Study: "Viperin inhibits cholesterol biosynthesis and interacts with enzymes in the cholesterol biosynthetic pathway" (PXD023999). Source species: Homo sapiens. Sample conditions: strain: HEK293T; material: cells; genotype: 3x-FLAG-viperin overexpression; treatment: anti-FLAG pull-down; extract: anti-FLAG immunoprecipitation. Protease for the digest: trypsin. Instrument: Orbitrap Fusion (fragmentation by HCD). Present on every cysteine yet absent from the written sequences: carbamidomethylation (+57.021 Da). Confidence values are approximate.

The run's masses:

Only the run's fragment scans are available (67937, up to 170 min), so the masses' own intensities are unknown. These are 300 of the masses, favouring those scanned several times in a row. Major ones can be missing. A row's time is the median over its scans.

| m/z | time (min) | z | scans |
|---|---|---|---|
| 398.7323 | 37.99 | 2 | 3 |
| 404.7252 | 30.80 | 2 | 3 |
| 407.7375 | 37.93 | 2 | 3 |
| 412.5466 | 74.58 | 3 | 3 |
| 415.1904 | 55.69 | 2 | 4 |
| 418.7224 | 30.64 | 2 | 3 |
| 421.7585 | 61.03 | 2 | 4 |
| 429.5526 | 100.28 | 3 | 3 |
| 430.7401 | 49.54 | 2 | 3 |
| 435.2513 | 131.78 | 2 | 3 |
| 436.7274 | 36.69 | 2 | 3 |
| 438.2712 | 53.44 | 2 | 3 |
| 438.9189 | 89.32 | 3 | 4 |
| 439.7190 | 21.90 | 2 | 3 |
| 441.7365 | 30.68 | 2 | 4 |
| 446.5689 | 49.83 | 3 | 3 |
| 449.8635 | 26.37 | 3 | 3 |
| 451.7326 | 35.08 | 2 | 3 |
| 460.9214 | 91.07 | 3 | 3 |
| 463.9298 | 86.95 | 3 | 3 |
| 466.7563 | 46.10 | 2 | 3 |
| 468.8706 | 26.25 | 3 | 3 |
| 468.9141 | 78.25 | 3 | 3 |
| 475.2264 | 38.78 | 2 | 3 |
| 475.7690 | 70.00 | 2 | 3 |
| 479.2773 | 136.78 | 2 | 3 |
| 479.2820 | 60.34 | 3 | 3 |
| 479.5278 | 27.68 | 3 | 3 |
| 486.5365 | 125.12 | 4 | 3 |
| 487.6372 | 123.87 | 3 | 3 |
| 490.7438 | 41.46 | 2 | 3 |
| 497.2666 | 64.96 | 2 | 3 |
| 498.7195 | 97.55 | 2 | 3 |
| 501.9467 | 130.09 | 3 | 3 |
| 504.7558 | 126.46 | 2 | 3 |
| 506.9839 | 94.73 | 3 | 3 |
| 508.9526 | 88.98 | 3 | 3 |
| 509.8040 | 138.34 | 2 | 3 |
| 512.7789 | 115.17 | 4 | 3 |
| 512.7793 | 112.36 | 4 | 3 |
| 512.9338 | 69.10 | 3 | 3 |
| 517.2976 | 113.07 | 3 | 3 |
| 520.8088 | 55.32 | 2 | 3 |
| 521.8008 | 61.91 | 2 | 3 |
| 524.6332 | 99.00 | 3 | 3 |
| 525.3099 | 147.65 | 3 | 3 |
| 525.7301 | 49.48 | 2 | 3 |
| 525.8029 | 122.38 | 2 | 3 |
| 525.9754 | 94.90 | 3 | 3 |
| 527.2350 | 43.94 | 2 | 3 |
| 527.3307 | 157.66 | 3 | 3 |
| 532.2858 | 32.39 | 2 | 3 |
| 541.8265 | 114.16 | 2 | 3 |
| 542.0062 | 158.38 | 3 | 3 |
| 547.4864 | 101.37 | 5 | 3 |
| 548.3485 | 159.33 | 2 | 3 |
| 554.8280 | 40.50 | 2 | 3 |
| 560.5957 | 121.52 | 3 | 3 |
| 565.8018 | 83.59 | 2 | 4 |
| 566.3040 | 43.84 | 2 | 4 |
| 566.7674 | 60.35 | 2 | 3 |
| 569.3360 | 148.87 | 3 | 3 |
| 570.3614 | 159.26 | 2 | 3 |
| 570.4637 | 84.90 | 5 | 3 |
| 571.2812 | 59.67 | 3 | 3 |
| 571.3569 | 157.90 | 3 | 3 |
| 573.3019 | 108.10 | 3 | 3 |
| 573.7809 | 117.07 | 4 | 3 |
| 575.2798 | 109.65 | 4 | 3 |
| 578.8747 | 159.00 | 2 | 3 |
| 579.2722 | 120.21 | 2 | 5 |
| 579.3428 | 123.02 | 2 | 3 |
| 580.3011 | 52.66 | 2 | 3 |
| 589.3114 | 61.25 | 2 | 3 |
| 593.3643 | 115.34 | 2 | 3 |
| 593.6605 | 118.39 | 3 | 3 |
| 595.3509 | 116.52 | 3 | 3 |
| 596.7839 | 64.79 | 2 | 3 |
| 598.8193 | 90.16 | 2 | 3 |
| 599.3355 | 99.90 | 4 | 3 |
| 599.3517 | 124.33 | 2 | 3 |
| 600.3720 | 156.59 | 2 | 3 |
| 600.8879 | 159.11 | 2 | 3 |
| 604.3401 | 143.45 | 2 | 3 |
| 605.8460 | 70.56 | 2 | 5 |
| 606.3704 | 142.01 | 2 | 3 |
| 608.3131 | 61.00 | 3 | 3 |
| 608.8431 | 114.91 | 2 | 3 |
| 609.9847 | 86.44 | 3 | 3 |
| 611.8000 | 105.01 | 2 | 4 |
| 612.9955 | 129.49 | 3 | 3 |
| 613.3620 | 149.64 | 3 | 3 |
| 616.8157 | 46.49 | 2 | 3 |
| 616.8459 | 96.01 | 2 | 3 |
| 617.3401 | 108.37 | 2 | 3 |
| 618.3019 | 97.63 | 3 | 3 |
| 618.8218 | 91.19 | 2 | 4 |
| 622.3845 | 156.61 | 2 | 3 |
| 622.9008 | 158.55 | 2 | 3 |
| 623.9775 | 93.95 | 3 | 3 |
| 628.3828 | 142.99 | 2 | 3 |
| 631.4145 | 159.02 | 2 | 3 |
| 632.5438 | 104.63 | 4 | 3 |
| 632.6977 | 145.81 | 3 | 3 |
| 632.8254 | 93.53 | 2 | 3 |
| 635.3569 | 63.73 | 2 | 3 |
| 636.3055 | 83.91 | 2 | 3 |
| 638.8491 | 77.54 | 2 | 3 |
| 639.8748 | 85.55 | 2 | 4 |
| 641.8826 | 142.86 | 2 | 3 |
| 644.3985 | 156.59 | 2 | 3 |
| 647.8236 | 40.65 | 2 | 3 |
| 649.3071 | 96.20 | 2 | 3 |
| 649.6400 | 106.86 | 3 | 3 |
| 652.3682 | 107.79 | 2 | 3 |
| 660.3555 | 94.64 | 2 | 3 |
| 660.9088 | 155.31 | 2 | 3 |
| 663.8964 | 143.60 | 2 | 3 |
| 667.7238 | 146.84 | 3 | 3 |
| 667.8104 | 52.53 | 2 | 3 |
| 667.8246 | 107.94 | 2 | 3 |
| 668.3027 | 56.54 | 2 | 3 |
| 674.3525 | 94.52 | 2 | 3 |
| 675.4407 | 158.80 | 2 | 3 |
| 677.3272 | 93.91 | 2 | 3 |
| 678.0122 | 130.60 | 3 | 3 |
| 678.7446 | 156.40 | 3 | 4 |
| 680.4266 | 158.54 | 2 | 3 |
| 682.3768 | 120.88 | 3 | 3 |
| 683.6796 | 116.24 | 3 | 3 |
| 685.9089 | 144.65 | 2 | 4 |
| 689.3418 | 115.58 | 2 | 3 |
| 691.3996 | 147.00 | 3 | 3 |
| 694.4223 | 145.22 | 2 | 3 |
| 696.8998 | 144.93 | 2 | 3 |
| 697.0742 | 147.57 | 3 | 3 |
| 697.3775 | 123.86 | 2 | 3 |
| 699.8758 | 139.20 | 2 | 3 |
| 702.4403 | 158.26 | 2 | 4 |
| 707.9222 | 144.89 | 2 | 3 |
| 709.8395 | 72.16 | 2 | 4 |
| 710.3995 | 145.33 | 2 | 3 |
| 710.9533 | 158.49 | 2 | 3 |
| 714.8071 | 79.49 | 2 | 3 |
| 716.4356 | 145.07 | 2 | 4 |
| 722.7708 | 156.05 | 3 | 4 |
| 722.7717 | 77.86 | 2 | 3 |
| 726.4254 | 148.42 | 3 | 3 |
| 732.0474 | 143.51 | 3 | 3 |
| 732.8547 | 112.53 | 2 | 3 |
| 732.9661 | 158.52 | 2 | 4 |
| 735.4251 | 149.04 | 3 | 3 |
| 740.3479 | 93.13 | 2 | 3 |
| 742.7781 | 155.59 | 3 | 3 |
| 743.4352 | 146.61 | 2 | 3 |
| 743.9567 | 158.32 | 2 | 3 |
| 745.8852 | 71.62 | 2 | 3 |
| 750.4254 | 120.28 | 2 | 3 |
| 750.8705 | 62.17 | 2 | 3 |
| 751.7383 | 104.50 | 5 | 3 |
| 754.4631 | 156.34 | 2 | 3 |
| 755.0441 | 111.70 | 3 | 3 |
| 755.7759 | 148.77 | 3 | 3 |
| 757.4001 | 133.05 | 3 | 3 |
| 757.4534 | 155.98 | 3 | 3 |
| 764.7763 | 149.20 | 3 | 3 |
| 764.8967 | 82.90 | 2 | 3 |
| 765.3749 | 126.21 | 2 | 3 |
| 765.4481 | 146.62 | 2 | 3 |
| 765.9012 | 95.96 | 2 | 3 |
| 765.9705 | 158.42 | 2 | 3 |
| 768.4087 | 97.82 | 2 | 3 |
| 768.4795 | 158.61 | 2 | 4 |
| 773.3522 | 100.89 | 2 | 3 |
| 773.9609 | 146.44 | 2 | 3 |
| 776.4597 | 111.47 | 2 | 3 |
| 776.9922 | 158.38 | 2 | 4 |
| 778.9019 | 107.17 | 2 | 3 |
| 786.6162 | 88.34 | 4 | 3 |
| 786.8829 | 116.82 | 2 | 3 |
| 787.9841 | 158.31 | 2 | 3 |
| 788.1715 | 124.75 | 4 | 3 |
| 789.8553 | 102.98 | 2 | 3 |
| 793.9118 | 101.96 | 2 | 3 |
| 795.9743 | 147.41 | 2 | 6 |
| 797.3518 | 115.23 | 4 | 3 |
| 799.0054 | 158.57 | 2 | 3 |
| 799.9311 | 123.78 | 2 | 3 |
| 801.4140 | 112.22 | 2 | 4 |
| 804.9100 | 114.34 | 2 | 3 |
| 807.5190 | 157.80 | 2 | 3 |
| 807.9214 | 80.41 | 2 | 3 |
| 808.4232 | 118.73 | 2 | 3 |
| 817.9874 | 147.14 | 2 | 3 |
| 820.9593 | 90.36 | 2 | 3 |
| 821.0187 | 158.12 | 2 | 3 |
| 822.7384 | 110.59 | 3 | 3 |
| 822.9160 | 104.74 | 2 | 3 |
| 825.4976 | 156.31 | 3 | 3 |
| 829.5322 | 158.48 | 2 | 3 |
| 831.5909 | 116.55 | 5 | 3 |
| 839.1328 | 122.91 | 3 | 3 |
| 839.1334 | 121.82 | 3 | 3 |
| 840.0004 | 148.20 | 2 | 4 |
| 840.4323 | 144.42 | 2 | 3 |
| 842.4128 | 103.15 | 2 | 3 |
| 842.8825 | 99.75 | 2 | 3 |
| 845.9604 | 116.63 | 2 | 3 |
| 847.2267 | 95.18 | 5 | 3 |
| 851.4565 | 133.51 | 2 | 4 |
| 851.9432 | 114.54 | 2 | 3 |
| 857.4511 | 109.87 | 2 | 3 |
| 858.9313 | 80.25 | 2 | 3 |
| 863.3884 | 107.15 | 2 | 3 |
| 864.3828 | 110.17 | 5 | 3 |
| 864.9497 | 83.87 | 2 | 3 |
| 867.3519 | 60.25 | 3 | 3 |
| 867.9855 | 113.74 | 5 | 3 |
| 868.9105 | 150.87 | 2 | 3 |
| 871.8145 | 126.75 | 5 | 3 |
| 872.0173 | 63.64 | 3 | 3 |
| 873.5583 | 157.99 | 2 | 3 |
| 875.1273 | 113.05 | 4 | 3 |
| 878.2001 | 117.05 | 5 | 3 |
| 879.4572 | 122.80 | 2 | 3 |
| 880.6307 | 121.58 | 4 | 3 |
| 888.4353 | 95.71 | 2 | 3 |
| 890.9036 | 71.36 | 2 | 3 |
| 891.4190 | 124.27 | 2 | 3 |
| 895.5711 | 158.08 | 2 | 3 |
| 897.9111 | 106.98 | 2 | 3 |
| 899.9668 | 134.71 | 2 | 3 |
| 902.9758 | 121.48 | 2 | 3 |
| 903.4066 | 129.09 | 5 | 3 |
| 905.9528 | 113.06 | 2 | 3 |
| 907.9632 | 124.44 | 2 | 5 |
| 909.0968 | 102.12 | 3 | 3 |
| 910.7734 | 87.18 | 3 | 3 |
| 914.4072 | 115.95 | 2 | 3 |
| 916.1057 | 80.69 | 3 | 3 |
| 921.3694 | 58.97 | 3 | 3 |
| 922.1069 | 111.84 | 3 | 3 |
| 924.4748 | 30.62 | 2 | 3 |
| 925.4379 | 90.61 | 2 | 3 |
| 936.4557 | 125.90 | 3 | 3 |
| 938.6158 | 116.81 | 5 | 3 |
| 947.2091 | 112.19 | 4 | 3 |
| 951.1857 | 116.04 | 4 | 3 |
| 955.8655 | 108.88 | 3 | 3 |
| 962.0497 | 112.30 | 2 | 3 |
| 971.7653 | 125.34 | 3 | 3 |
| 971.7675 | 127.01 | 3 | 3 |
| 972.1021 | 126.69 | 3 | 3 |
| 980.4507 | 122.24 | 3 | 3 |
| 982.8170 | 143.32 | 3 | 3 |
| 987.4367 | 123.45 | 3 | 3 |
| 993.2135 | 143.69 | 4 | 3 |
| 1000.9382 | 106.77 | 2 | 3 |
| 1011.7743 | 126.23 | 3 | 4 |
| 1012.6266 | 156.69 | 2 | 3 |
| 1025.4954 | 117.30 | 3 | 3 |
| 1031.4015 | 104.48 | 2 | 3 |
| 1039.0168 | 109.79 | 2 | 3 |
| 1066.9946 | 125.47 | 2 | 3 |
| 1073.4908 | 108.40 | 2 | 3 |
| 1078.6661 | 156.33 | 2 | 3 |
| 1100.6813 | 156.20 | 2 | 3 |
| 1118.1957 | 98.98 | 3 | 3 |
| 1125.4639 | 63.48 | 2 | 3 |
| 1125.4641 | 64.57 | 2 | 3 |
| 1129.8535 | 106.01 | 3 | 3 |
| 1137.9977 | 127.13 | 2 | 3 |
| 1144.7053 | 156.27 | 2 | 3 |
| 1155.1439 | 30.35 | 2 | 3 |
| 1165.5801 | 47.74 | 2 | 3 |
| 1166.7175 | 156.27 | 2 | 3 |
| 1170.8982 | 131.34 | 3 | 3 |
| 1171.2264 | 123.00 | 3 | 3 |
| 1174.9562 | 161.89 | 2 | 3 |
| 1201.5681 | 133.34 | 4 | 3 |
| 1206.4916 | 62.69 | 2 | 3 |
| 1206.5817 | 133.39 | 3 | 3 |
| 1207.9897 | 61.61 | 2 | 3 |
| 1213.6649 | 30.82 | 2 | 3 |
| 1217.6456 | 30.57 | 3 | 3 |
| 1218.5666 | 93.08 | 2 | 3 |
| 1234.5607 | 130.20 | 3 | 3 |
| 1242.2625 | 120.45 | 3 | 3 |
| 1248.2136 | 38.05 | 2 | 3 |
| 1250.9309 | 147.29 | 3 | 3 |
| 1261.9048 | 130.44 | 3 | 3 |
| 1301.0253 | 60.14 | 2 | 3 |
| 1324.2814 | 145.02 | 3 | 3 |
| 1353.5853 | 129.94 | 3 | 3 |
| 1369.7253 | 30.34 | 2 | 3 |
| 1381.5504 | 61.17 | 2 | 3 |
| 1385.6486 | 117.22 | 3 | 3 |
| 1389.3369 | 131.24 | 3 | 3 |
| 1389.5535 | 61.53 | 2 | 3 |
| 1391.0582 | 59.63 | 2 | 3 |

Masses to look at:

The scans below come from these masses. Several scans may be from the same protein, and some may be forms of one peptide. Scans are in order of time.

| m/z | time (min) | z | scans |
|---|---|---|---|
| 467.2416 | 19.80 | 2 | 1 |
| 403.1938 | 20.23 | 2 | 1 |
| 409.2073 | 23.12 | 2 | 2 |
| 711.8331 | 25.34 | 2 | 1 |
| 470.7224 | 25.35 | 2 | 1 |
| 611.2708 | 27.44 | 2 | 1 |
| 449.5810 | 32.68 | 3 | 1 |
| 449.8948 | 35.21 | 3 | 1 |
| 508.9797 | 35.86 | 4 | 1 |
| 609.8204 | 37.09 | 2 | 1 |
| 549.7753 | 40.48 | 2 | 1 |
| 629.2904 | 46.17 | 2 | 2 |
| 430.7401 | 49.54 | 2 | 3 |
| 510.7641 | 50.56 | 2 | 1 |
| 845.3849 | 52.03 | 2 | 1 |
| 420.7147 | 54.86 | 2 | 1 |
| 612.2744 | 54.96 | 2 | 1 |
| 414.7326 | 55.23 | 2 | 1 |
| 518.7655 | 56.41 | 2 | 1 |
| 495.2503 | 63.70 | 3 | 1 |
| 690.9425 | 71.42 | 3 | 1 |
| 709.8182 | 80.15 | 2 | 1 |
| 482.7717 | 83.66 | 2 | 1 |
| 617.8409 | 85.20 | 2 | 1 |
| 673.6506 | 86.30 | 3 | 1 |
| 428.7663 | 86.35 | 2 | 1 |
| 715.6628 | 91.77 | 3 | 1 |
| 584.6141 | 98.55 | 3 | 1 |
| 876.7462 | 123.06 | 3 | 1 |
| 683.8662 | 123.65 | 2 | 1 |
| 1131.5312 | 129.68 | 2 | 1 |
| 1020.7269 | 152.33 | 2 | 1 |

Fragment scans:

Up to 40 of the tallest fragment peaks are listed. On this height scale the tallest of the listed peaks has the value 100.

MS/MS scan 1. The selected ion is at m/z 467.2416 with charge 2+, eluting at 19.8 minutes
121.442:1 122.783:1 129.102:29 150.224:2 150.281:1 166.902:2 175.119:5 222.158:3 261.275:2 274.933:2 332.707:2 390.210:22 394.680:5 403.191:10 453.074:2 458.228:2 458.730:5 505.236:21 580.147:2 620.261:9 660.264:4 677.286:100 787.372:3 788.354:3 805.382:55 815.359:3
Plausible peptides:
#1 KKGDDQSR | 0.99
Protein: T-complex protein 1 subunit gamma (CCT3, P49368)
Fragment assignments: 175.12: y_1; 390.21: y_3; 394.68: y_7-NH3++; 403.19: y_7++; 458.23: p-H2O++; 458.73: p-NH3++; 505.24: y_4; 620.26: y_5; 660.26: y_6-NH3; 677.29: y_6; 787.37: y_7-H2O; 788.35: y_7-NH3; 805.38: y_7

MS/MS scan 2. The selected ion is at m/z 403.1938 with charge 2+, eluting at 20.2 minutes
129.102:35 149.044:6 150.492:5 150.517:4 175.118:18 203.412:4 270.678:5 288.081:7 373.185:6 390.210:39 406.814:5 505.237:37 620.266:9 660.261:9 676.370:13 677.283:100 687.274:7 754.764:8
Against scan 1, this peptide measures about 128.10 Da lighter. The peaks in common include that scan's y_1, y_3, y_4, y_5 and y_6.
Plausible peptides:
#1 KGDDQSR | 0.99
Protein: T-complex protein 1 subunit gamma (CCT3, P49368)
Fragment assignments: 175.12: y_1; 288.08: internal GDD; 373.19: y_3-NH3; 390.21: y_3; 505.24: y_4; 620.27: y_5; 660.26: y_6-NH3; 677.28: y_6

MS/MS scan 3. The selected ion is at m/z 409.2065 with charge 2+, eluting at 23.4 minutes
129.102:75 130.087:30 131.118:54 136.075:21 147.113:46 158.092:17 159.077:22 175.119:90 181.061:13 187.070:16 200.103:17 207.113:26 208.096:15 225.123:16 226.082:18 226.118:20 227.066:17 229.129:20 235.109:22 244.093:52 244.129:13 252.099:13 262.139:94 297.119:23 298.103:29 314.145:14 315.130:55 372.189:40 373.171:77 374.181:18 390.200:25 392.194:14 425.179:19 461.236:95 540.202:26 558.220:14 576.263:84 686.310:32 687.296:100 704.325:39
Plausible peptides:
#1 IQDAQDK | 0.99
Protein: Perilipin-2 (PLIN2, Q99541)
Fragment assignments: 129.10: y_1-H2O; 130.09: y_1-NH3; 147.11: y_1; 159.08: internal DA-CO; 187.07: internal DA; 200.10: internal AQ; 225.12: b_2-NH3; 244.09: internal QD; 244.13: y_2-H2O; 262.14: y_2; 315.13: internal QDA; 372.19: y_3-H2O; 373.17: y_3-NH3; 390.20: y_3; 461.24: y_4; 576.26: y_5; 686.31: y_6-H2O; 687.30: y_6-NH3; 704.33: y_6

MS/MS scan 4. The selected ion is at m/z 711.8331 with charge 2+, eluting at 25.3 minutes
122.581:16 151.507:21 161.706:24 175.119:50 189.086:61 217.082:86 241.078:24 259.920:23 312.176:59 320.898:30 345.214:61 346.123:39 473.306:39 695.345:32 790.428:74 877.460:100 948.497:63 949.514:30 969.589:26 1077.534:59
Plausible peptides:
#1 SEEEASSTEKPTK | 0.99
Protein: Nucleolar protein 12 (NOL12, Q9UGY1)
Fragment assignments: 189.09: a_2; 217.08: b_2; 345.21: y_3; 346.12: b_3; 473.31: y_4; 790.43: y_7; 877.46: y_8; 948.50: y_9; 1077.53: y_10

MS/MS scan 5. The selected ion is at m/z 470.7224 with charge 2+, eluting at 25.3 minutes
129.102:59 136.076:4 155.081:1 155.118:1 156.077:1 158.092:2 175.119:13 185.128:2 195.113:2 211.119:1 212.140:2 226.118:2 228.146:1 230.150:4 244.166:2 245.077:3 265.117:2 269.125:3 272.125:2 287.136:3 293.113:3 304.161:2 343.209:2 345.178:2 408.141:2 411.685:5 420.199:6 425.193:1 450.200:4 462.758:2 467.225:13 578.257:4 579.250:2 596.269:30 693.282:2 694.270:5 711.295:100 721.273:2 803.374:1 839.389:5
Plausible peptides:
#1 TKDEYER | 0.99
Fragment assignments: 136.08: imm(Y); 158.09: y_1-NH3; 175.12: y_1; 212.14: b_2-H2O; 230.15: b_2; 245.08: internal DE; 265.12: internal EY-CO; 287.14: y_2-NH3; 293.11: internal EY; 304.16: y_2; 345.18: b_3; 408.14: internal DEY; 411.69: y_6-NH3++; 420.20: y_6++; 450.20: y_3-NH3; 467.23: y_3; 578.26: y_4-H2O; 596.27: y_4; 693.28: y_5-H2O; 694.27: y_5-NH3; 711.30: y_5; 839.39: y_6

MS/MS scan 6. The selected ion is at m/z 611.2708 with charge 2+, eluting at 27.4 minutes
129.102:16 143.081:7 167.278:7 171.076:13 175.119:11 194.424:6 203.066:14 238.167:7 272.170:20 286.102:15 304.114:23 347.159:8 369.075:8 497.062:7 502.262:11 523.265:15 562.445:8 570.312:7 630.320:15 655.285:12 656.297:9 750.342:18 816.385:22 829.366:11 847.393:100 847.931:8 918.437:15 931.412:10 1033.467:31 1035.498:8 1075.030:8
Plausible peptides:
#1 STDAPSQSTGDR | 0.90
Protein: Trinucleotide repeat-containing gene 6B protein (TNRC6B, Q9UPQ9)
Fragment assignments: 171.08: b_2-H2O; 175.12: y_1; 286.10: b_3-H2O; 304.11: b_3; 750.34: y_7; 829.37: y_8-H2O; 847.39: y_8; 918.44: y_9; 1033.47: y_10

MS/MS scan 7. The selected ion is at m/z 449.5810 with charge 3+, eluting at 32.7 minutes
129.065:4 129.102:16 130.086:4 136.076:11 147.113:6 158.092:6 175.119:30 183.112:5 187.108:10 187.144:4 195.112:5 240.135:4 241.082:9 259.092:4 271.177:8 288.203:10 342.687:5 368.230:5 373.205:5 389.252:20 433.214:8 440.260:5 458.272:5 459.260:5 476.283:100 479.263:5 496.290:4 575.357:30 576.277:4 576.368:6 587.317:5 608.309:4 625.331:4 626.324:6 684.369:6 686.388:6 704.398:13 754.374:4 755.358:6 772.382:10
Plausible peptides:
#1 KKQEEEVSTLR | 0.99
Protein: Max-like protein X (MLX, Q9UH92)
Fragment assignments: 129.10: b_2++; 158.09: y_1-NH3; 175.12: y_1; 187.11: internal VS; 241.08: internal EE-H2O; 259.09: internal EE; 271.18: y_2-NH3; 288.20: y_2; 368.23: b_3-NH3; 389.25: y_3; 458.27: y_4-H2O; 459.26: y_4-NH3; 476.28: y_4; 496.29: b_4-H2O; 575.36: y_5; 625.33: b_5-H2O; 686.39: y_6-H2O; 704.40: y_6; 754.37: b_6-H2O; 755.36: b_6-NH3; 772.38: b_6

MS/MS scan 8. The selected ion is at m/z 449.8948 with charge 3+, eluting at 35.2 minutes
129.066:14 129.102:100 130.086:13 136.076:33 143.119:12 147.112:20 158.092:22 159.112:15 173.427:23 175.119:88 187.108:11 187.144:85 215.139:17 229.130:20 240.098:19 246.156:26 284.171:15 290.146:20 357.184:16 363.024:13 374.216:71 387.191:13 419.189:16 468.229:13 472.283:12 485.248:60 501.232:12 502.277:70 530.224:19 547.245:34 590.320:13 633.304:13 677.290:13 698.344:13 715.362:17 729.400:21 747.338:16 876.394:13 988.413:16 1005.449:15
Plausible peptides:
#1 TLKEENMQQAR | 0.99
Protein: Gamma-taxilin (TXLNG, Q9NUQ3)
Fragment assignments: 158.09: y_1-NH3; 175.12: y_1; 187.14: a_2; 215.14: b_2; 229.13: y_2-NH3; 246.16: y_2; 357.18: y_3-NH3; 374.22: y_3; 387.19: internal KEE; 472.28: b_4; 485.25: y_4-NH3; 501.23: internal KEEN; 502.28: y_4; 633.30: y_5; 698.34: b_6-NH3; 715.36: b_6; 876.39: y_7; 988.41: y_8-NH3; 1005.45: y_8

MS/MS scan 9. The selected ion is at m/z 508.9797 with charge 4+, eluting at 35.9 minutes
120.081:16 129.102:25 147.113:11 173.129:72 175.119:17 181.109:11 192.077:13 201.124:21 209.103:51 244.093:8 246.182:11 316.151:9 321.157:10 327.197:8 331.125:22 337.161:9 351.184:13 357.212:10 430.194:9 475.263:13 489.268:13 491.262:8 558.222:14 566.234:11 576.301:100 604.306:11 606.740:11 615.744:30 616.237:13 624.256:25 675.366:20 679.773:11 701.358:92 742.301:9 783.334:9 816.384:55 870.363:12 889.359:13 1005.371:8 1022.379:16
Plausible peptides:
#1 AHQDNPHEGEDQVSDQVK | 0.99
Protein: Max-like protein X (MLX, Q9UH92)
Fragment assignments: 129.10: y_1-H2O; 147.11: y_1; 181.11: a_2; 209.10: b_2; 246.18: y_2; 331.13: internal SDQ; 337.16: b_3; 357.21: y_3-NH3; 430.19: internal DQVS; 489.27: y_4; 566.23: b_5; 576.30: y_5; 606.74: b_11-H2O++; 615.74: b_11++; 675.37: y_6; 679.77: b_12++
Further peaks fit a co-eluting peptide: TVDPETQAR (2+), giving 175.12: y_1; 201.12: b_2; 316.15: b_3; 475.26: y_4; 604.31: y_5; 701.36: y_6; 816.38: y_7

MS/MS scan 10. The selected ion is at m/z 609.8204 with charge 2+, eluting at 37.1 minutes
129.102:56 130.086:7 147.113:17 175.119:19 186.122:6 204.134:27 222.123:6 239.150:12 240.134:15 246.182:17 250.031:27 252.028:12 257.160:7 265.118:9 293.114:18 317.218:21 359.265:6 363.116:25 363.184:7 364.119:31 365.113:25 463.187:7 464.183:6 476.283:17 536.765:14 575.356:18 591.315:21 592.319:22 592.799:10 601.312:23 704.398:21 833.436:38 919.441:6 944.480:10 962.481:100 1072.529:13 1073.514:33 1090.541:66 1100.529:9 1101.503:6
Relative to scan 7, this peptide measures about 128.09 Da lighter. The peaks in common include scan 7's y_1, y_4, y_5 and y_6.
Plausible peptides:
#1 KQEEEVSTLR | 0.99
Protein: Max-like protein X (MLX, Q9UH92)
Fragment assignments: 175.12: y_1; 239.15: b_2-H2O; 240.13: b_2-NH3; 257.16: b_2; 476.28: y_4; 536.77: y_9-H2O++; 575.36: y_5; 601.31: p-NH3++; 704.40: y_6; 833.44: y_7; 944.48: y_8-H2O; 962.48: y_8; 1072.53: y_9-H2O; 1073.51: y_9-NH3; 1090.54: y_9

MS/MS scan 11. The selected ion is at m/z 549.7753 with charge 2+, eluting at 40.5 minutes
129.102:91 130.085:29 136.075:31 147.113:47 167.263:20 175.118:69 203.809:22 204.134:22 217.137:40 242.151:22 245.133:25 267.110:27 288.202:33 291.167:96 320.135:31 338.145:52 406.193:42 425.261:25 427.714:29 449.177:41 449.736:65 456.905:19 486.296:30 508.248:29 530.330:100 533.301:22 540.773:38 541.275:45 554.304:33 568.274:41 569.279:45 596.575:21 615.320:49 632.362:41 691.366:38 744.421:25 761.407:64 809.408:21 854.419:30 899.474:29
Plausible peptides:
#1 EAHELLDSGK | 0.99
Protein: Tetratricopeptide repeat protein 12 (TTC12, Q9H892)
Fragment assignments: 129.10: y_1-H2O; 130.09: y_1-NH3; 147.11: y_1; 204.13: y_2; 291.17: y_3; 320.14: b_3-H2O; 338.15: b_3; 406.19: y_4; 449.18: b_4-H2O; 449.74: y_8++; 540.77: p-H2O++; 541.28: p-H2O++ iso1; 632.36: y_6; 761.41: y_7

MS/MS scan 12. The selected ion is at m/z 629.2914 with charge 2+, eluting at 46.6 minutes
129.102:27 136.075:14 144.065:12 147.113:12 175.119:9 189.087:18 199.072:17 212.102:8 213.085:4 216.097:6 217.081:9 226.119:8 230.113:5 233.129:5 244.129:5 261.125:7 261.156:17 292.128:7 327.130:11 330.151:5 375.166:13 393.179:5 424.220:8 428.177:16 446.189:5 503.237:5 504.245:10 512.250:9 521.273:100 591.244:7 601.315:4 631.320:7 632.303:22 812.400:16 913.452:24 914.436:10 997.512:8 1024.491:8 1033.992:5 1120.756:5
Plausible peptides:
#1 DTQTYQPYNK | 0.99
Protein: Enhancer of rudimentary homolog (ERH, P84090)
Fragment assignments: 129.10: y_1-H2O; 136.08: imm(Y); 147.11: y_1; 189.09: a_2; 199.07: b_2-H2O; 212.10: internal TQ-H2O; 217.08: b_2; 226.12: internal QP; 230.11: internal TQ; 233.13: internal PY-CO; 244.13: y_2-NH3; 261.13: internal PY; 261.16: y_2; 292.13: internal YQ; 327.13: b_3-H2O; 375.17: internal PYN; 393.18: internal QTY; 424.22: y_3; 428.18: b_4-H2O; 446.19: b_4; 504.25: y_4-NH3; 512.25: y_8-H2O++; 521.27: y_4; 591.24: b_5-H2O; 632.30: y_5-NH3; 812.40: y_6; 913.45: y_7

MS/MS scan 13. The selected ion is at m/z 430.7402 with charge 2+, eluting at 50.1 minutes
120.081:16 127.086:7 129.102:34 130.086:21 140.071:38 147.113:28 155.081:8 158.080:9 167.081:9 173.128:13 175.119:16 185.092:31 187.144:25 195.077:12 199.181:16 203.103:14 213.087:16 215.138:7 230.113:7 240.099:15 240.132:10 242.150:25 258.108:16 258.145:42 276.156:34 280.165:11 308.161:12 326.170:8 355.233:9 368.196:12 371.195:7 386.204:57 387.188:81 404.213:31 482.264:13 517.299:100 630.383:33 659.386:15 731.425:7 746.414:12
Plausible peptides:
#1 ETLLQEK | 0.99
Protein: Bromodomain adjacent to zinc finger domain protein 1A (BAZ1A, Q9NRL2)
Fragment assignments: 129.10: y_1-H2O; 130.09: y_1-NH3; 147.11: y_1; 187.14: internal TL-CO; 203.10: a_2; 213.09: b_2-H2O; 215.14: internal TL; 230.11: internal QE-CO; 240.10: internal QE-H2O; 242.15: internal LQ; 258.11: internal QE; 258.15: y_2-H2O; 276.16: y_2; 326.17: b_3-H2O; 355.23: internal LLQ; 371.20: internal LQE; 386.20: y_3-H2O; 387.19: y_3-NH3; 404.21: y_3; 517.30: y_4; 630.38: y_5; 731.43: y_6

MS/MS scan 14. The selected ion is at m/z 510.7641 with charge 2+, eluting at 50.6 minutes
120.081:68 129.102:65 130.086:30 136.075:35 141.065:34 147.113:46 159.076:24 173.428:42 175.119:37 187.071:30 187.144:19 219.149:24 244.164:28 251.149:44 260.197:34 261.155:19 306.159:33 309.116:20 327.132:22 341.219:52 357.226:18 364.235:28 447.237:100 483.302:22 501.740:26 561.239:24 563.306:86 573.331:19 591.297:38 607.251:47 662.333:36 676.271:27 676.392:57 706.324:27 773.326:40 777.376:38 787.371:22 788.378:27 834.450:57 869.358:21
Plausible peptides:
#1 ADGTISSEIK | 0.99
Protein: Selenocysteine insertion sequence-binding protein 2 (SECISBP2, Q96T21)
Fragment assignments: 129.10: y_1-H2O; 130.09: y_1-NH3; 147.11: y_1; 159.08: a_2; 187.07: b_2; 260.20: y_2; 327.13: b_4-H2O; 563.31: y_5; 676.39: y_6; 834.45: y_8

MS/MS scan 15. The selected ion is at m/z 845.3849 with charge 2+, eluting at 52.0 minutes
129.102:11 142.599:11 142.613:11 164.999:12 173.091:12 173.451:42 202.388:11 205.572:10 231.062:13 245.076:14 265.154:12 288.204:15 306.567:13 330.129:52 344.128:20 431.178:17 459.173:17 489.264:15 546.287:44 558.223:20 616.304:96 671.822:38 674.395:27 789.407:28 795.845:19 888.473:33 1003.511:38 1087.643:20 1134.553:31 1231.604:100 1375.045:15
Plausible peptides:
#1 VDDEPMDVDKGPGSTK | 0.99
Protein: Protein Red (IK, Q13123)
Fragment assignments: 129.10: y_1-H2O; 231.06: internal DD; 245.08: internal DE; 330.13: b_3; 344.13: internal PMD; 431.18: a_4; 459.17: b_4; 489.26: y_5; 546.29: y_6; 558.22: internal PMDVD; 616.30: y_12++; 671.82: y_13-H2O++; 674.40: y_7; 789.41: y_8; 795.85: y_15++; 888.47: y_9; 1003.51: y_10; 1134.55: y_11; 1231.60: y_12

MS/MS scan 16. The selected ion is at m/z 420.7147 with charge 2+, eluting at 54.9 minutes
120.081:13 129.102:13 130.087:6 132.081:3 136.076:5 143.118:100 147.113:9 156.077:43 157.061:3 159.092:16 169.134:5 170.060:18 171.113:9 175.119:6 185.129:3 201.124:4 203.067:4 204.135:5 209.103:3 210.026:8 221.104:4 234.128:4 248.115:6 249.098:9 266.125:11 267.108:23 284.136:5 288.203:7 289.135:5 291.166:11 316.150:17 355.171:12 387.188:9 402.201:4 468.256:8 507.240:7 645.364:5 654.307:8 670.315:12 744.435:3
Plausible peptides:
#1 GISDLAQH | 0.99
Protein: T-complex protein 1 subunit gamma (CCT3, P49368)
Fragment assignments: 143.12: a_2; 156.08: y_1; 171.11: b_2; 185.13: internal LA; 201.12: internal IS; 203.07: internal SD; 266.13: y_2-H2O; 267.11: y_2-NH3; 284.14: y_2; 316.15: internal ISD; 355.17: y_3; 387.19: internal SDLA; 468.26: y_4; 670.32: y_6

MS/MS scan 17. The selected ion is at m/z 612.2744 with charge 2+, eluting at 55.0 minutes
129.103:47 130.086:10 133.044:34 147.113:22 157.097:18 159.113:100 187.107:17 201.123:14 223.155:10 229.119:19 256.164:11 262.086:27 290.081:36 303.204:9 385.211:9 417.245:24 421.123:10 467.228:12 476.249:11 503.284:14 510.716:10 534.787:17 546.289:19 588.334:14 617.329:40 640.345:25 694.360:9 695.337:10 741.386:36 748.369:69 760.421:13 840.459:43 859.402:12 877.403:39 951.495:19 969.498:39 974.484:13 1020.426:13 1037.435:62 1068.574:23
Plausible peptides:
#1 SVCEMAENGVK | 0.99
Protein: Perilipin-2 (PLIN2, Q99541)
Fragment assignments: 129.10: y_1-H2O; 130.09: y_1-NH3; 133.04: imm(C(cam)); 147.11: y_1; 159.11: a_2; 187.11: b_2; 262.09: internal CE-CO; 290.08: internal CE; 303.20: y_3; 417.25: y_4; 421.12: internal CEM; 510.72: y_9-NH3++; 546.29: y_5; 617.33: y_6; 748.37: y_7; 859.40: y_8-H2O; 877.40: y_8; 1020.43: y_9-NH3; 1037.44: y_9
Further peaks fit a co-eluting peptide: GVVEVTHDLQK (2+), giving 157.10: b_2; 256.16: b_3; 385.21: b_4; 503.28: y_4; 640.35: y_5; 741.39: y_6; 840.46: y_7; 969.50: y_8; 1068.57: y_9

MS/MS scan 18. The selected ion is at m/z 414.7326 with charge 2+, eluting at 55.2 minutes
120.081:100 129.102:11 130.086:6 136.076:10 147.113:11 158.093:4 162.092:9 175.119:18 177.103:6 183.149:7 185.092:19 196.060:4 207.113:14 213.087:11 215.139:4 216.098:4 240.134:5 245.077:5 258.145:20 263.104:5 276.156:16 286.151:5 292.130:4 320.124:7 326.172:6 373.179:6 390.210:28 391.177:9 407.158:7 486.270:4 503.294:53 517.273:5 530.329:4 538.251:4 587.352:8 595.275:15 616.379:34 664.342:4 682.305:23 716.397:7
Plausible peptides:
#1 DPLLSQR | 0.99
Protein: Nucleolar protein 12 (NOL12, Q9UGY1)
Fragment assignments: 158.09: y_1-NH3; 175.12: y_1; 185.09: a_2; 213.09: b_2; 286.15: y_2-NH3; 326.17: b_3; 373.18: y_3-NH3; 390.21: y_3; 486.27: y_4-NH3; 503.29: y_4; 616.38: y_5
Further peaks fit a co-eluting peptide: FSGFDEK (2+), giving 147.11: y_1; 276.16: y_2; 292.13: b_3; 538.25: y_4; 595.28: y_5; 682.31: y_6

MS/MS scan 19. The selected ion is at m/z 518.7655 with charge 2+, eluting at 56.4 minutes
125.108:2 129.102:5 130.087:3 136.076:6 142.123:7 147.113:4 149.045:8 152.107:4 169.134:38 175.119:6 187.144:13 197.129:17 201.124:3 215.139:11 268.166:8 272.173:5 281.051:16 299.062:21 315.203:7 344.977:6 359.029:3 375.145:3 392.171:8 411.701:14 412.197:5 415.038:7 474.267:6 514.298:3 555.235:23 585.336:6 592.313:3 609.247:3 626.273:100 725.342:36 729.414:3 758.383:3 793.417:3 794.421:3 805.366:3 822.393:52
Plausible peptides:
#1 LTPVAYGCR | 0.99
Protein: 6-phosphofructo-2-kinase/fructose-2,6-bisphosphatase 3 (PFKFB3, Q16875)
Fragment assignments: 136.08: imm(Y); 175.12: y_1; 187.14: a_2; 197.13: b_2-H2O; 215.14: b_2; 268.17: internal PVA; 375.15: y_3-NH3; 392.17: y_3; 411.70: y_7++; 555.24: y_4; 609.25: y_5-NH3; 626.27: y_5; 725.34: y_6; 805.37: y_7-NH3; 822.39: y_7

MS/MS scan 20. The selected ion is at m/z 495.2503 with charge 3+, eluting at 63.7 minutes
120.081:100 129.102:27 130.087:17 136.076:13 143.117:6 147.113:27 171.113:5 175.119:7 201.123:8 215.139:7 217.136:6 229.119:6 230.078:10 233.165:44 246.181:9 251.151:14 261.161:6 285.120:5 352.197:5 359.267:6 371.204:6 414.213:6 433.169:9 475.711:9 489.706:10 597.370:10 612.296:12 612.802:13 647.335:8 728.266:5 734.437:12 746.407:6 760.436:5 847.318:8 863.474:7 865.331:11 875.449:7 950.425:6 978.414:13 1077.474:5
Plausible peptides:
#1 FLGGDMEHTHLVK | 0.95
Protein: Protein Red (IK, Q13123)
Fragment assignments: 120.08: imm(F); 129.10: y_1-H2O; 130.09: y_1-NH3; 143.12: internal LG-CO; 147.11: y_1; 171.11: internal LG; 230.08: internal GGD; 233.17: a_2; 246.18: y_2; 251.15: internal HL; 261.16: b_2; 352.20: internal THL; 359.27: y_3; 597.37: y_5; 612.30: y_11++; 612.80: y_11++ iso1; 734.44: y_6; 863.47: y_7

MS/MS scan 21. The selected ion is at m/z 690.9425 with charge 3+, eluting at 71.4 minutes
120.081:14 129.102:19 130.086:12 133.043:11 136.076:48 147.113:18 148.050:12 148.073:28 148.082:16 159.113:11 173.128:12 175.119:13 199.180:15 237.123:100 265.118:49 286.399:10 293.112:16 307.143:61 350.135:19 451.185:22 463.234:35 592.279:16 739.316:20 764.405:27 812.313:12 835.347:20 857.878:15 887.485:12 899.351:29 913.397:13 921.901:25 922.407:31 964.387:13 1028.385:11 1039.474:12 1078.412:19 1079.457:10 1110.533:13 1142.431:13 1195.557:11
Plausible peptides:
#1 TYADYESVNECM[+15.9949]EGVCK | 0.99
Protein: Enhancer of rudimentary homolog (ERH, P84090)
Fragment assignments: 129.10: y_1-H2O; 130.09: y_1-NH3; 133.04: imm(C(cam)); 136.08: imm(Y); 147.11: y_1; 237.12: a_2; 265.12: b_2; 293.11: internal YE; 307.14: y_2; 350.14: internal YAD; 451.19: b_4; 463.23: y_4; 592.28: y_5; 739.32: y_6; 812.31: b_7-H2O; 835.35: y_7-CH4SO; 899.35: y_7; 964.39: y_8-CH4SO; 1028.39: y_8; 1142.43: y_9

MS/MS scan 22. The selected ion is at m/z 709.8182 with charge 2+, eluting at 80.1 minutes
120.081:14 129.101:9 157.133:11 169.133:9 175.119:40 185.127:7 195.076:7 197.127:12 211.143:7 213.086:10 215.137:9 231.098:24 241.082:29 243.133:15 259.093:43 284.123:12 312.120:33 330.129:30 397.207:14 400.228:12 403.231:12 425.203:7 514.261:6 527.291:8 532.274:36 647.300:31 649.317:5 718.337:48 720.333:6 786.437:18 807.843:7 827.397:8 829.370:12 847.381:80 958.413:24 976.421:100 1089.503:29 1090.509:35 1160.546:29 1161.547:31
Plausible peptides:
#1 EEALEEADELDR | 0.99
Protein: Nucleolar protein 12 (NOL12, Q9UGY1)
Fragment assignments: 157.13: internal AL-CO; 175.12: y_1; 185.13: internal AL; 215.14: internal LE-CO; 231.10: a_2; 241.08: b_2-H2O; 243.13: internal LE; 259.09: b_2; 312.12: b_3-H2O; 330.13: b_3; 403.23: y_3; 425.20: b_4-H2O; 514.26: y_4-H2O; 532.27: y_4; 647.30: y_5; 718.34: y_6; 829.37: y_7-H2O; 847.38: y_7; 958.41: y_8-H2O; 976.42: y_8; 1089.50: y_9; 1090.51: y_9 iso1; 1160.55: y_10; 1161.55: y_10 iso1

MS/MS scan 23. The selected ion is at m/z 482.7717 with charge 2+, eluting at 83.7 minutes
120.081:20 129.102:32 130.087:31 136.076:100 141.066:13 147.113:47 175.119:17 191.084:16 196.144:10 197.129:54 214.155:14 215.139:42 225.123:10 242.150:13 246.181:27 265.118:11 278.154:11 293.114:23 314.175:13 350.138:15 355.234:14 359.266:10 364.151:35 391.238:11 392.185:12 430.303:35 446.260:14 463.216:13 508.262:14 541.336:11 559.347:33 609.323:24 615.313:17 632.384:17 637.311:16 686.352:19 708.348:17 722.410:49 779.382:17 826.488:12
Plausible peptides:
#1 ELYEALVK | 0.99
Protein: 2-hydroxyacylsphingosine 1-beta-galactosyltransferase (UGT8, Q16880)
Fragment assignments: 129.10: y_1-H2O; 130.09: y_1-NH3; 136.08: imm(Y); 147.11: y_1; 215.14: a_2; 225.12: b_2-H2O; 246.18: y_2; 265.12: internal YE-CO; 293.11: internal YE; 359.27: y_3; 364.15: internal YEA; 430.30: y_4; 541.34: y_5-H2O; 559.35: y_5; 722.41: y_6

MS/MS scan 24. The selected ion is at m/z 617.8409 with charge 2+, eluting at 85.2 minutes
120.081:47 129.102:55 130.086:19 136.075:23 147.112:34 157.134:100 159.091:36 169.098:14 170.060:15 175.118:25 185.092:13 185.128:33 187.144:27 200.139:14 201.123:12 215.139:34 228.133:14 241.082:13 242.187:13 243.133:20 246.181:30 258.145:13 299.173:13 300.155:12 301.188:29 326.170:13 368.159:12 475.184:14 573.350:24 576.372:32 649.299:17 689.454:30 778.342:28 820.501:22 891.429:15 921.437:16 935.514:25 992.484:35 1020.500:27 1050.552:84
Plausible peptides:
#1 ALDDMISTLKK | 0.99
Protein: T-complex protein 1 subunit gamma (CCT3, P49368)
Fragment assignments: 129.10: y_1-H2O; 130.09: y_1-NH3; 147.11: y_1; 157.13: a_2; 185.13: b_2; 300.16: b_3; 475.18: internal LDDM; 576.37: y_5; 689.45: y_6; 820.50: y_7; 935.51: y_8; 1050.55: y_9

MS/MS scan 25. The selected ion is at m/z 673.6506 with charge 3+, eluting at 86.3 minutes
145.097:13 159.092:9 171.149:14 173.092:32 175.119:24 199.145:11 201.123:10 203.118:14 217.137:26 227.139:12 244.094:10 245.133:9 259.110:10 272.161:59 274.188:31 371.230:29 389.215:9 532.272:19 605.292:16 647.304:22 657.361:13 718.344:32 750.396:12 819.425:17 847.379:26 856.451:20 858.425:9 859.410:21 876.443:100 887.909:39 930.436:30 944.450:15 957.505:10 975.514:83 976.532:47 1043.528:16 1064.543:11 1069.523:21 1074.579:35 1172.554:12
Relative to scan 22, the neutral mass is about 600.31 Da heavier. The peaks in common include scan 22's y_1, y_4, y_5, y_6 and y_7. Shifted by that mass: that scan's b_2 to 859.41 (b_7 here), b_3 to 930.44 (b_8 here).
Plausible peptides:
#1 MLAEREEALEEADELDR | 0.99
Protein: Nucleolar protein 12 (NOL12, Q9UGY1)
Fragment assignments: 175.12: y_1; 217.14: a_2; 245.13: b_2; 532.27: y_4; 647.30: y_5; 718.34: y_6; 847.38: y_7; 859.41: b_7; 887.91: y_15++; 930.44: b_8; 944.45: y_16++; 1043.53: b_9; 1172.55: b_10
Further peaks fit a co-eluting peptide: TAVVVGTITDDVR (2+), giving 173.09: b_2; 272.16: b_3; 274.19: y_2; 371.23: b_4; 389.22: y_3; 605.29: y_5; 819.43: y_7; 876.44: y_8; 975.51: y_9; 1074.58: y_10

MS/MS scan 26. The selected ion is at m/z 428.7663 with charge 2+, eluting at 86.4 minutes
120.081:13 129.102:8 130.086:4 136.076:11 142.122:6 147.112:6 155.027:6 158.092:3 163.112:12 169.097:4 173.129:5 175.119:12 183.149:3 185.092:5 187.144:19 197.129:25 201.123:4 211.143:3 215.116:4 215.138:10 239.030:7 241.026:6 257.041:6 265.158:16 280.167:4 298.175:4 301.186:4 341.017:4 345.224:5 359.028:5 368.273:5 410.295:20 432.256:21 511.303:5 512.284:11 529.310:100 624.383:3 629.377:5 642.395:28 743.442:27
Plausible peptides:
#1 ITLPSIGR | 0.99
Protein: SEC23-interacting protein (SEC23IP, Q9Y6Y8)
Fragment assignments: 158.09: y_1-NH3; 173.13: internal SI-CO; 175.12: y_1; 183.15: internal LP-CO; 185.09: internal PS; 187.14: a_2; 197.13: b_2-H2O; 201.12: internal SI; 211.14: internal LP; 215.12: y_2-NH3; 215.14: b_2; 265.16: y_5++; 280.17: internal LPS-H2O; 298.18: internal LPS; 345.22: y_3; 432.26: y_4; 511.30: y_5-H2O; 512.28: y_5-NH3; 529.31: y_5; 624.38: y_6-H2O; 642.40: y_6; 743.44: y_7

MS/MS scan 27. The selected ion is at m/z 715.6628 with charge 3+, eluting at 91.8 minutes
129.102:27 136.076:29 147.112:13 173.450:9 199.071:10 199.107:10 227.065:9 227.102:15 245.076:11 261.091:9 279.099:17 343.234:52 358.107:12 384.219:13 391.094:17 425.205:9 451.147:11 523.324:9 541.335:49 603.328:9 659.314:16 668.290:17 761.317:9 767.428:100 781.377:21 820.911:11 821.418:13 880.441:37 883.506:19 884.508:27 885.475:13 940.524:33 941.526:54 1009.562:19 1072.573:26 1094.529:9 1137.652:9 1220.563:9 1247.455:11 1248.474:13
Plausible peptides:
#1 EDMECDDLKELPEPTPVK | 0.90
Protein: Bromodomain adjacent to zinc finger domain protein 1A (BAZ1A, Q9NRL2)
Fragment assignments: 129.10: y_1-H2O; 147.11: y_1; 227.07: b_2-H2O; 245.08: b_2; 343.23: y_3; 358.11: b_3-H2O; 384.22: y_7++; 391.09: internal CDD; 425.21: internal PEPT; 523.32: y_5-H2O; 541.34: y_5; 767.43: y_7; 820.91: y_14++; 821.42: y_14++ iso1; 1009.56: y_9; 1137.65: y_10; 1247.46: b_10-H2O

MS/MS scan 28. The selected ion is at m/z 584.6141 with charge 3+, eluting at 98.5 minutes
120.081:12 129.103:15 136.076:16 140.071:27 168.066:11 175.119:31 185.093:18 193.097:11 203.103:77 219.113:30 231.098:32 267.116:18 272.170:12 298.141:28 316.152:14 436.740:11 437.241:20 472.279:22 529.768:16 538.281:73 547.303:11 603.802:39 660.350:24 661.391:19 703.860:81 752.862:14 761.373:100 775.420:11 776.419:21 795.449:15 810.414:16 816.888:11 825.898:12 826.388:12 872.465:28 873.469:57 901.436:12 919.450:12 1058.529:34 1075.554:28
Plausible peptides:
#1 TEDSLMPEEEFLRR | 0.99
Protein: Splicing factor 3A subunit 1 (SF3A1, Q15459)
Fragment assignments: 120.08: imm(F); 175.12: y_1; 203.10: a_2; 231.10: b_2; 298.14: internal DSL-H2O; 316.15: internal DSL; 529.77: y_8-NH3++; 538.28: y_8++; 603.80: y_9++; 660.35: y_10++; 703.86: y_11++; 752.86: y_12-NH3++; 761.37: y_12++; 816.89: y_13-H2O++; 825.90: y_13++; 1058.53: y_8-NH3; 1075.55: y_8

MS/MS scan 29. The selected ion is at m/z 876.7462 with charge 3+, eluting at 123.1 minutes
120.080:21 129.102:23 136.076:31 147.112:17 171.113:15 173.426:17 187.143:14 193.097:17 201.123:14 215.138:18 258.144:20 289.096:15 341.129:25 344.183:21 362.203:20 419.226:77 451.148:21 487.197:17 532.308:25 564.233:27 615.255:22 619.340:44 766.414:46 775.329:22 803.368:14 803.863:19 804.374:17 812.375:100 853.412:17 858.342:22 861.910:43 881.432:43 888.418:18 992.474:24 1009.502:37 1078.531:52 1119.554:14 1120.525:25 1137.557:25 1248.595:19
Plausible peptides:
#1 GYDDLQTIVPTCQQQDFSIGSQK | 0.99
Protein: Max-like protein X (MLX, Q9UH92)
Fragment assignments: 120.08: imm(F); 129.10: y_1-H2O; 136.08: imm(Y); 147.11: y_1; 171.11: internal IG; 187.14: internal TI-CO; 193.10: a_2; 201.12: internal SI; 215.14: internal TI; 258.14: y_2-NH3; 289.10: internal CQ; 362.20: y_3; 419.23: y_4; 451.15: b_4; 487.20: internal PTCQ; 532.31: y_5; 564.23: b_5; 615.26: internal PTCQQ; 619.34: y_6; 766.41: y_7; 775.33: b_7-H2O; 803.37: y_14-H2O++; 803.86: y_14-NH3++; 812.38: y_14++; 853.41: y_15-NH3++; 861.91: y_15++; 881.43: y_8; 888.42: b_8-H2O; 992.47: y_9-NH3; 1009.50: y_9; 1119.55: y_10-H2O; 1120.53: y_10-NH3; 1137.56: y_10; 1248.60: y_11-NH3

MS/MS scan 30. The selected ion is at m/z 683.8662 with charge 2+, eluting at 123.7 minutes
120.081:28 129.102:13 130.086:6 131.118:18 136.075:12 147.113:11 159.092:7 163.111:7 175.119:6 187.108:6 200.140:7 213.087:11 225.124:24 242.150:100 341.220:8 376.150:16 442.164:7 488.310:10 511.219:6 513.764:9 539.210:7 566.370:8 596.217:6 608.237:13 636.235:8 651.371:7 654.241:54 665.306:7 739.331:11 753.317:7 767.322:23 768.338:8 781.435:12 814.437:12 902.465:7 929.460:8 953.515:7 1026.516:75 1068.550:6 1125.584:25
Plausible peptides:
#1 IQVPDYYDIIK | 0.99
Protein: Bromodomain adjacent to zinc finger domain protein 1A (BAZ1A, Q9NRL2)
Fragment assignments: 129.10: y_1-H2O; 130.09: y_1-NH3; 136.08: imm(Y); 147.11: y_1; 213.09: internal PD; 225.12: b_2-NH3; 242.15: b_2; 341.22: b_3; 376.15: internal PDY; 442.16: internal DYY; 488.31: y_4; 513.76: y_8++; 651.37: y_5; 654.24: internal PDYYD; 767.32: internal PDYYDI; 814.44: y_6; 929.46: y_7; 1026.52: y_8; 1125.58: y_9

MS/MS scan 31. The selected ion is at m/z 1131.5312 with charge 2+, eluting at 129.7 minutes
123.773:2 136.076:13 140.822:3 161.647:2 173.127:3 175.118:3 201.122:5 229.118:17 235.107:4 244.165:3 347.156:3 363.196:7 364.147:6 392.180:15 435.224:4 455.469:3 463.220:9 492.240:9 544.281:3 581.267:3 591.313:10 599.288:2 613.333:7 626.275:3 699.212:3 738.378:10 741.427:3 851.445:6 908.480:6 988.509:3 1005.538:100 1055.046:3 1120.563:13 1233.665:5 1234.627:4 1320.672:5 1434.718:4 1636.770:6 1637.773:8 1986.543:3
Plausible peptides:
#1 VEYAYSDNSLDPGLFVESTR | 0.99
Protein: Max-like protein X (MLX, Q9UH92)
Fragment assignments: 136.08: imm(Y); 175.12: y_1; 201.12: a_2; 229.12: b_2; 235.11: internal YA; 363.20: y_3; 364.15: internal EYA; 392.18: b_3; 435.22: a_4; 463.22: b_4; 492.24: y_4; 591.31: y_5; 626.28: b_5; 738.38: y_6; 908.48: y_8; 988.51: y_9-NH3; 1005.54: y_9; 1120.56: y_10; 1233.67: y_11; 1320.67: y_12; 1434.72: y_13; 1636.77: y_15; 1637.77: y_15 iso1

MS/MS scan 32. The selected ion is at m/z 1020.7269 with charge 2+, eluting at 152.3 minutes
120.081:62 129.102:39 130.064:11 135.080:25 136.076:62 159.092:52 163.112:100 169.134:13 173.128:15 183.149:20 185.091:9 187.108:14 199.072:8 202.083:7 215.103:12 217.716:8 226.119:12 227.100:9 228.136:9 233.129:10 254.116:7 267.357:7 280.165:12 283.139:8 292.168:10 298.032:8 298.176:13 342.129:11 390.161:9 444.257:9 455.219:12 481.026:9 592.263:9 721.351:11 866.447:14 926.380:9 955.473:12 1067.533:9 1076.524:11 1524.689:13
Plausible peptides: not identified

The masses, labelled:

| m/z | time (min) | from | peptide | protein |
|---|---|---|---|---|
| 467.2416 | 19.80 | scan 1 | KKGDDQSR | CCT3 |
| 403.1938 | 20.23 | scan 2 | KGDDQSR | CCT3 |
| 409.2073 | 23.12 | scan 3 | IQDAQDK | PLIN2 |
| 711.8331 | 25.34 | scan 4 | SEEEASSTEKPTK | NOL12 |
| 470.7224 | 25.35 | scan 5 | TKDEYER | - |
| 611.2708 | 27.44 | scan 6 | STDAPSQSTGDR | TNRC6B |
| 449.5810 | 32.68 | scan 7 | KKQEEEVSTLR | MLX |
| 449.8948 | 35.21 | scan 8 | TLKEENMQQAR | TXLNG |
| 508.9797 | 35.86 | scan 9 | AHQDNPHEGEDQVSDQVK | MLX |
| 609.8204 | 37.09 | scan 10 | KQEEEVSTLR | MLX |
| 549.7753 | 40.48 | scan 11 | EAHELLDSGK | TTC12 |
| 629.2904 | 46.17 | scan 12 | DTQTYQPYNK | ERH |
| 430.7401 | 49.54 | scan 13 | ETLLQEK | BAZ1A |
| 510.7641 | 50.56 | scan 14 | ADGTISSEIK | SECISBP2 |
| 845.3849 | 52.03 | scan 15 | VDDEPMDVDKGPGSTK | IK |
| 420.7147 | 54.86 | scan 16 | GISDLAQH | CCT3 |
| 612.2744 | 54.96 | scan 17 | SVCEMAENGVK | PLIN2 |
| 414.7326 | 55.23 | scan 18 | DPLLSQR | NOL12 |
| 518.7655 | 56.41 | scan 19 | LTPVAYGCR | PFKFB3 |
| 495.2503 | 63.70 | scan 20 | FLGGDMEHTHLVK | IK |
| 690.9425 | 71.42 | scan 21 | TYADYESVNECM[+15.9949]EGVCK | ERH |
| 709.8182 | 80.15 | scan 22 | EEALEEADELDR | NOL12 |
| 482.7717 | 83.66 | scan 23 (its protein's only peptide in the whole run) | ELYEALVK | UGT8 (rests on one peptide) |
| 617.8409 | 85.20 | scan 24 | ALDDMISTLKK | CCT3 |
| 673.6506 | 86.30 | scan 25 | MLAEREEALEEADELDR | NOL12 |
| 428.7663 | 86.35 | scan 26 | ITLPSIGR | SEC23IP |
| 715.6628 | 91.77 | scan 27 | EDMECDDLKELPEPTPVK | BAZ1A |
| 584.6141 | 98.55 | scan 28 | TEDSLMPEEEFLRR | SF3A1 |
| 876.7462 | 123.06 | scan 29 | GYDDLQTIVPTCQQQDFSIGSQK | MLX |
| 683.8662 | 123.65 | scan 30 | IQVPDYYDIIK | BAZ1A |
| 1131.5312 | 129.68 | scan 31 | VEYAYSDNSLDPGLFVESTR | MLX |
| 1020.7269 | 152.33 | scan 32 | no label | - |

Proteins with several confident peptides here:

- Scans 1, 2, 16 and 24: 4 peptides of T-complex protein 1 subunit gamma (CCT3, P49368). These scans cover residues 129-139, 295-302 and 528-535 of its 545 residues.
- Scans 3 and 17: 2 peptides of Perilipin-2 (PLIN2, Q99541). These scans cover residues 45-55 and 274-280 of its 437 residues.
- Scans 4, 18, 22 and 25: 4 peptides of Nucleolar protein 12 (NOL12, Q9UGY1). These scans cover residues 71-87, 134-146 and 154-160 of its 213 residues.
- Scans 7, 9, 10, 29 and 31: 5 peptides of Max-like protein X (MLX, Q9UH92). These scans cover residues 69-88, 148-170, 192-202 and 221-238 of its 298 residues.
- Scans 12 and 21: 2 peptides of Enhancer of rudimentary homolog (ERH, P84090). These scans cover residues 18-34 and 75-84 of its 104 residues.
- Scans 13, 27 and 30: 3 peptides of Bromodomain adjacent to zinc finger domain protein 1A (BAZ1A, Q9NRL2). These scans cover residues 400-417, 920-926 and 1461-1471 of its 1556 residues.
- Scans 15 and 20: 2 peptides of Protein Red (IK, Q13123). These scans cover residues 152-164 and 389-404 of its 557 residues.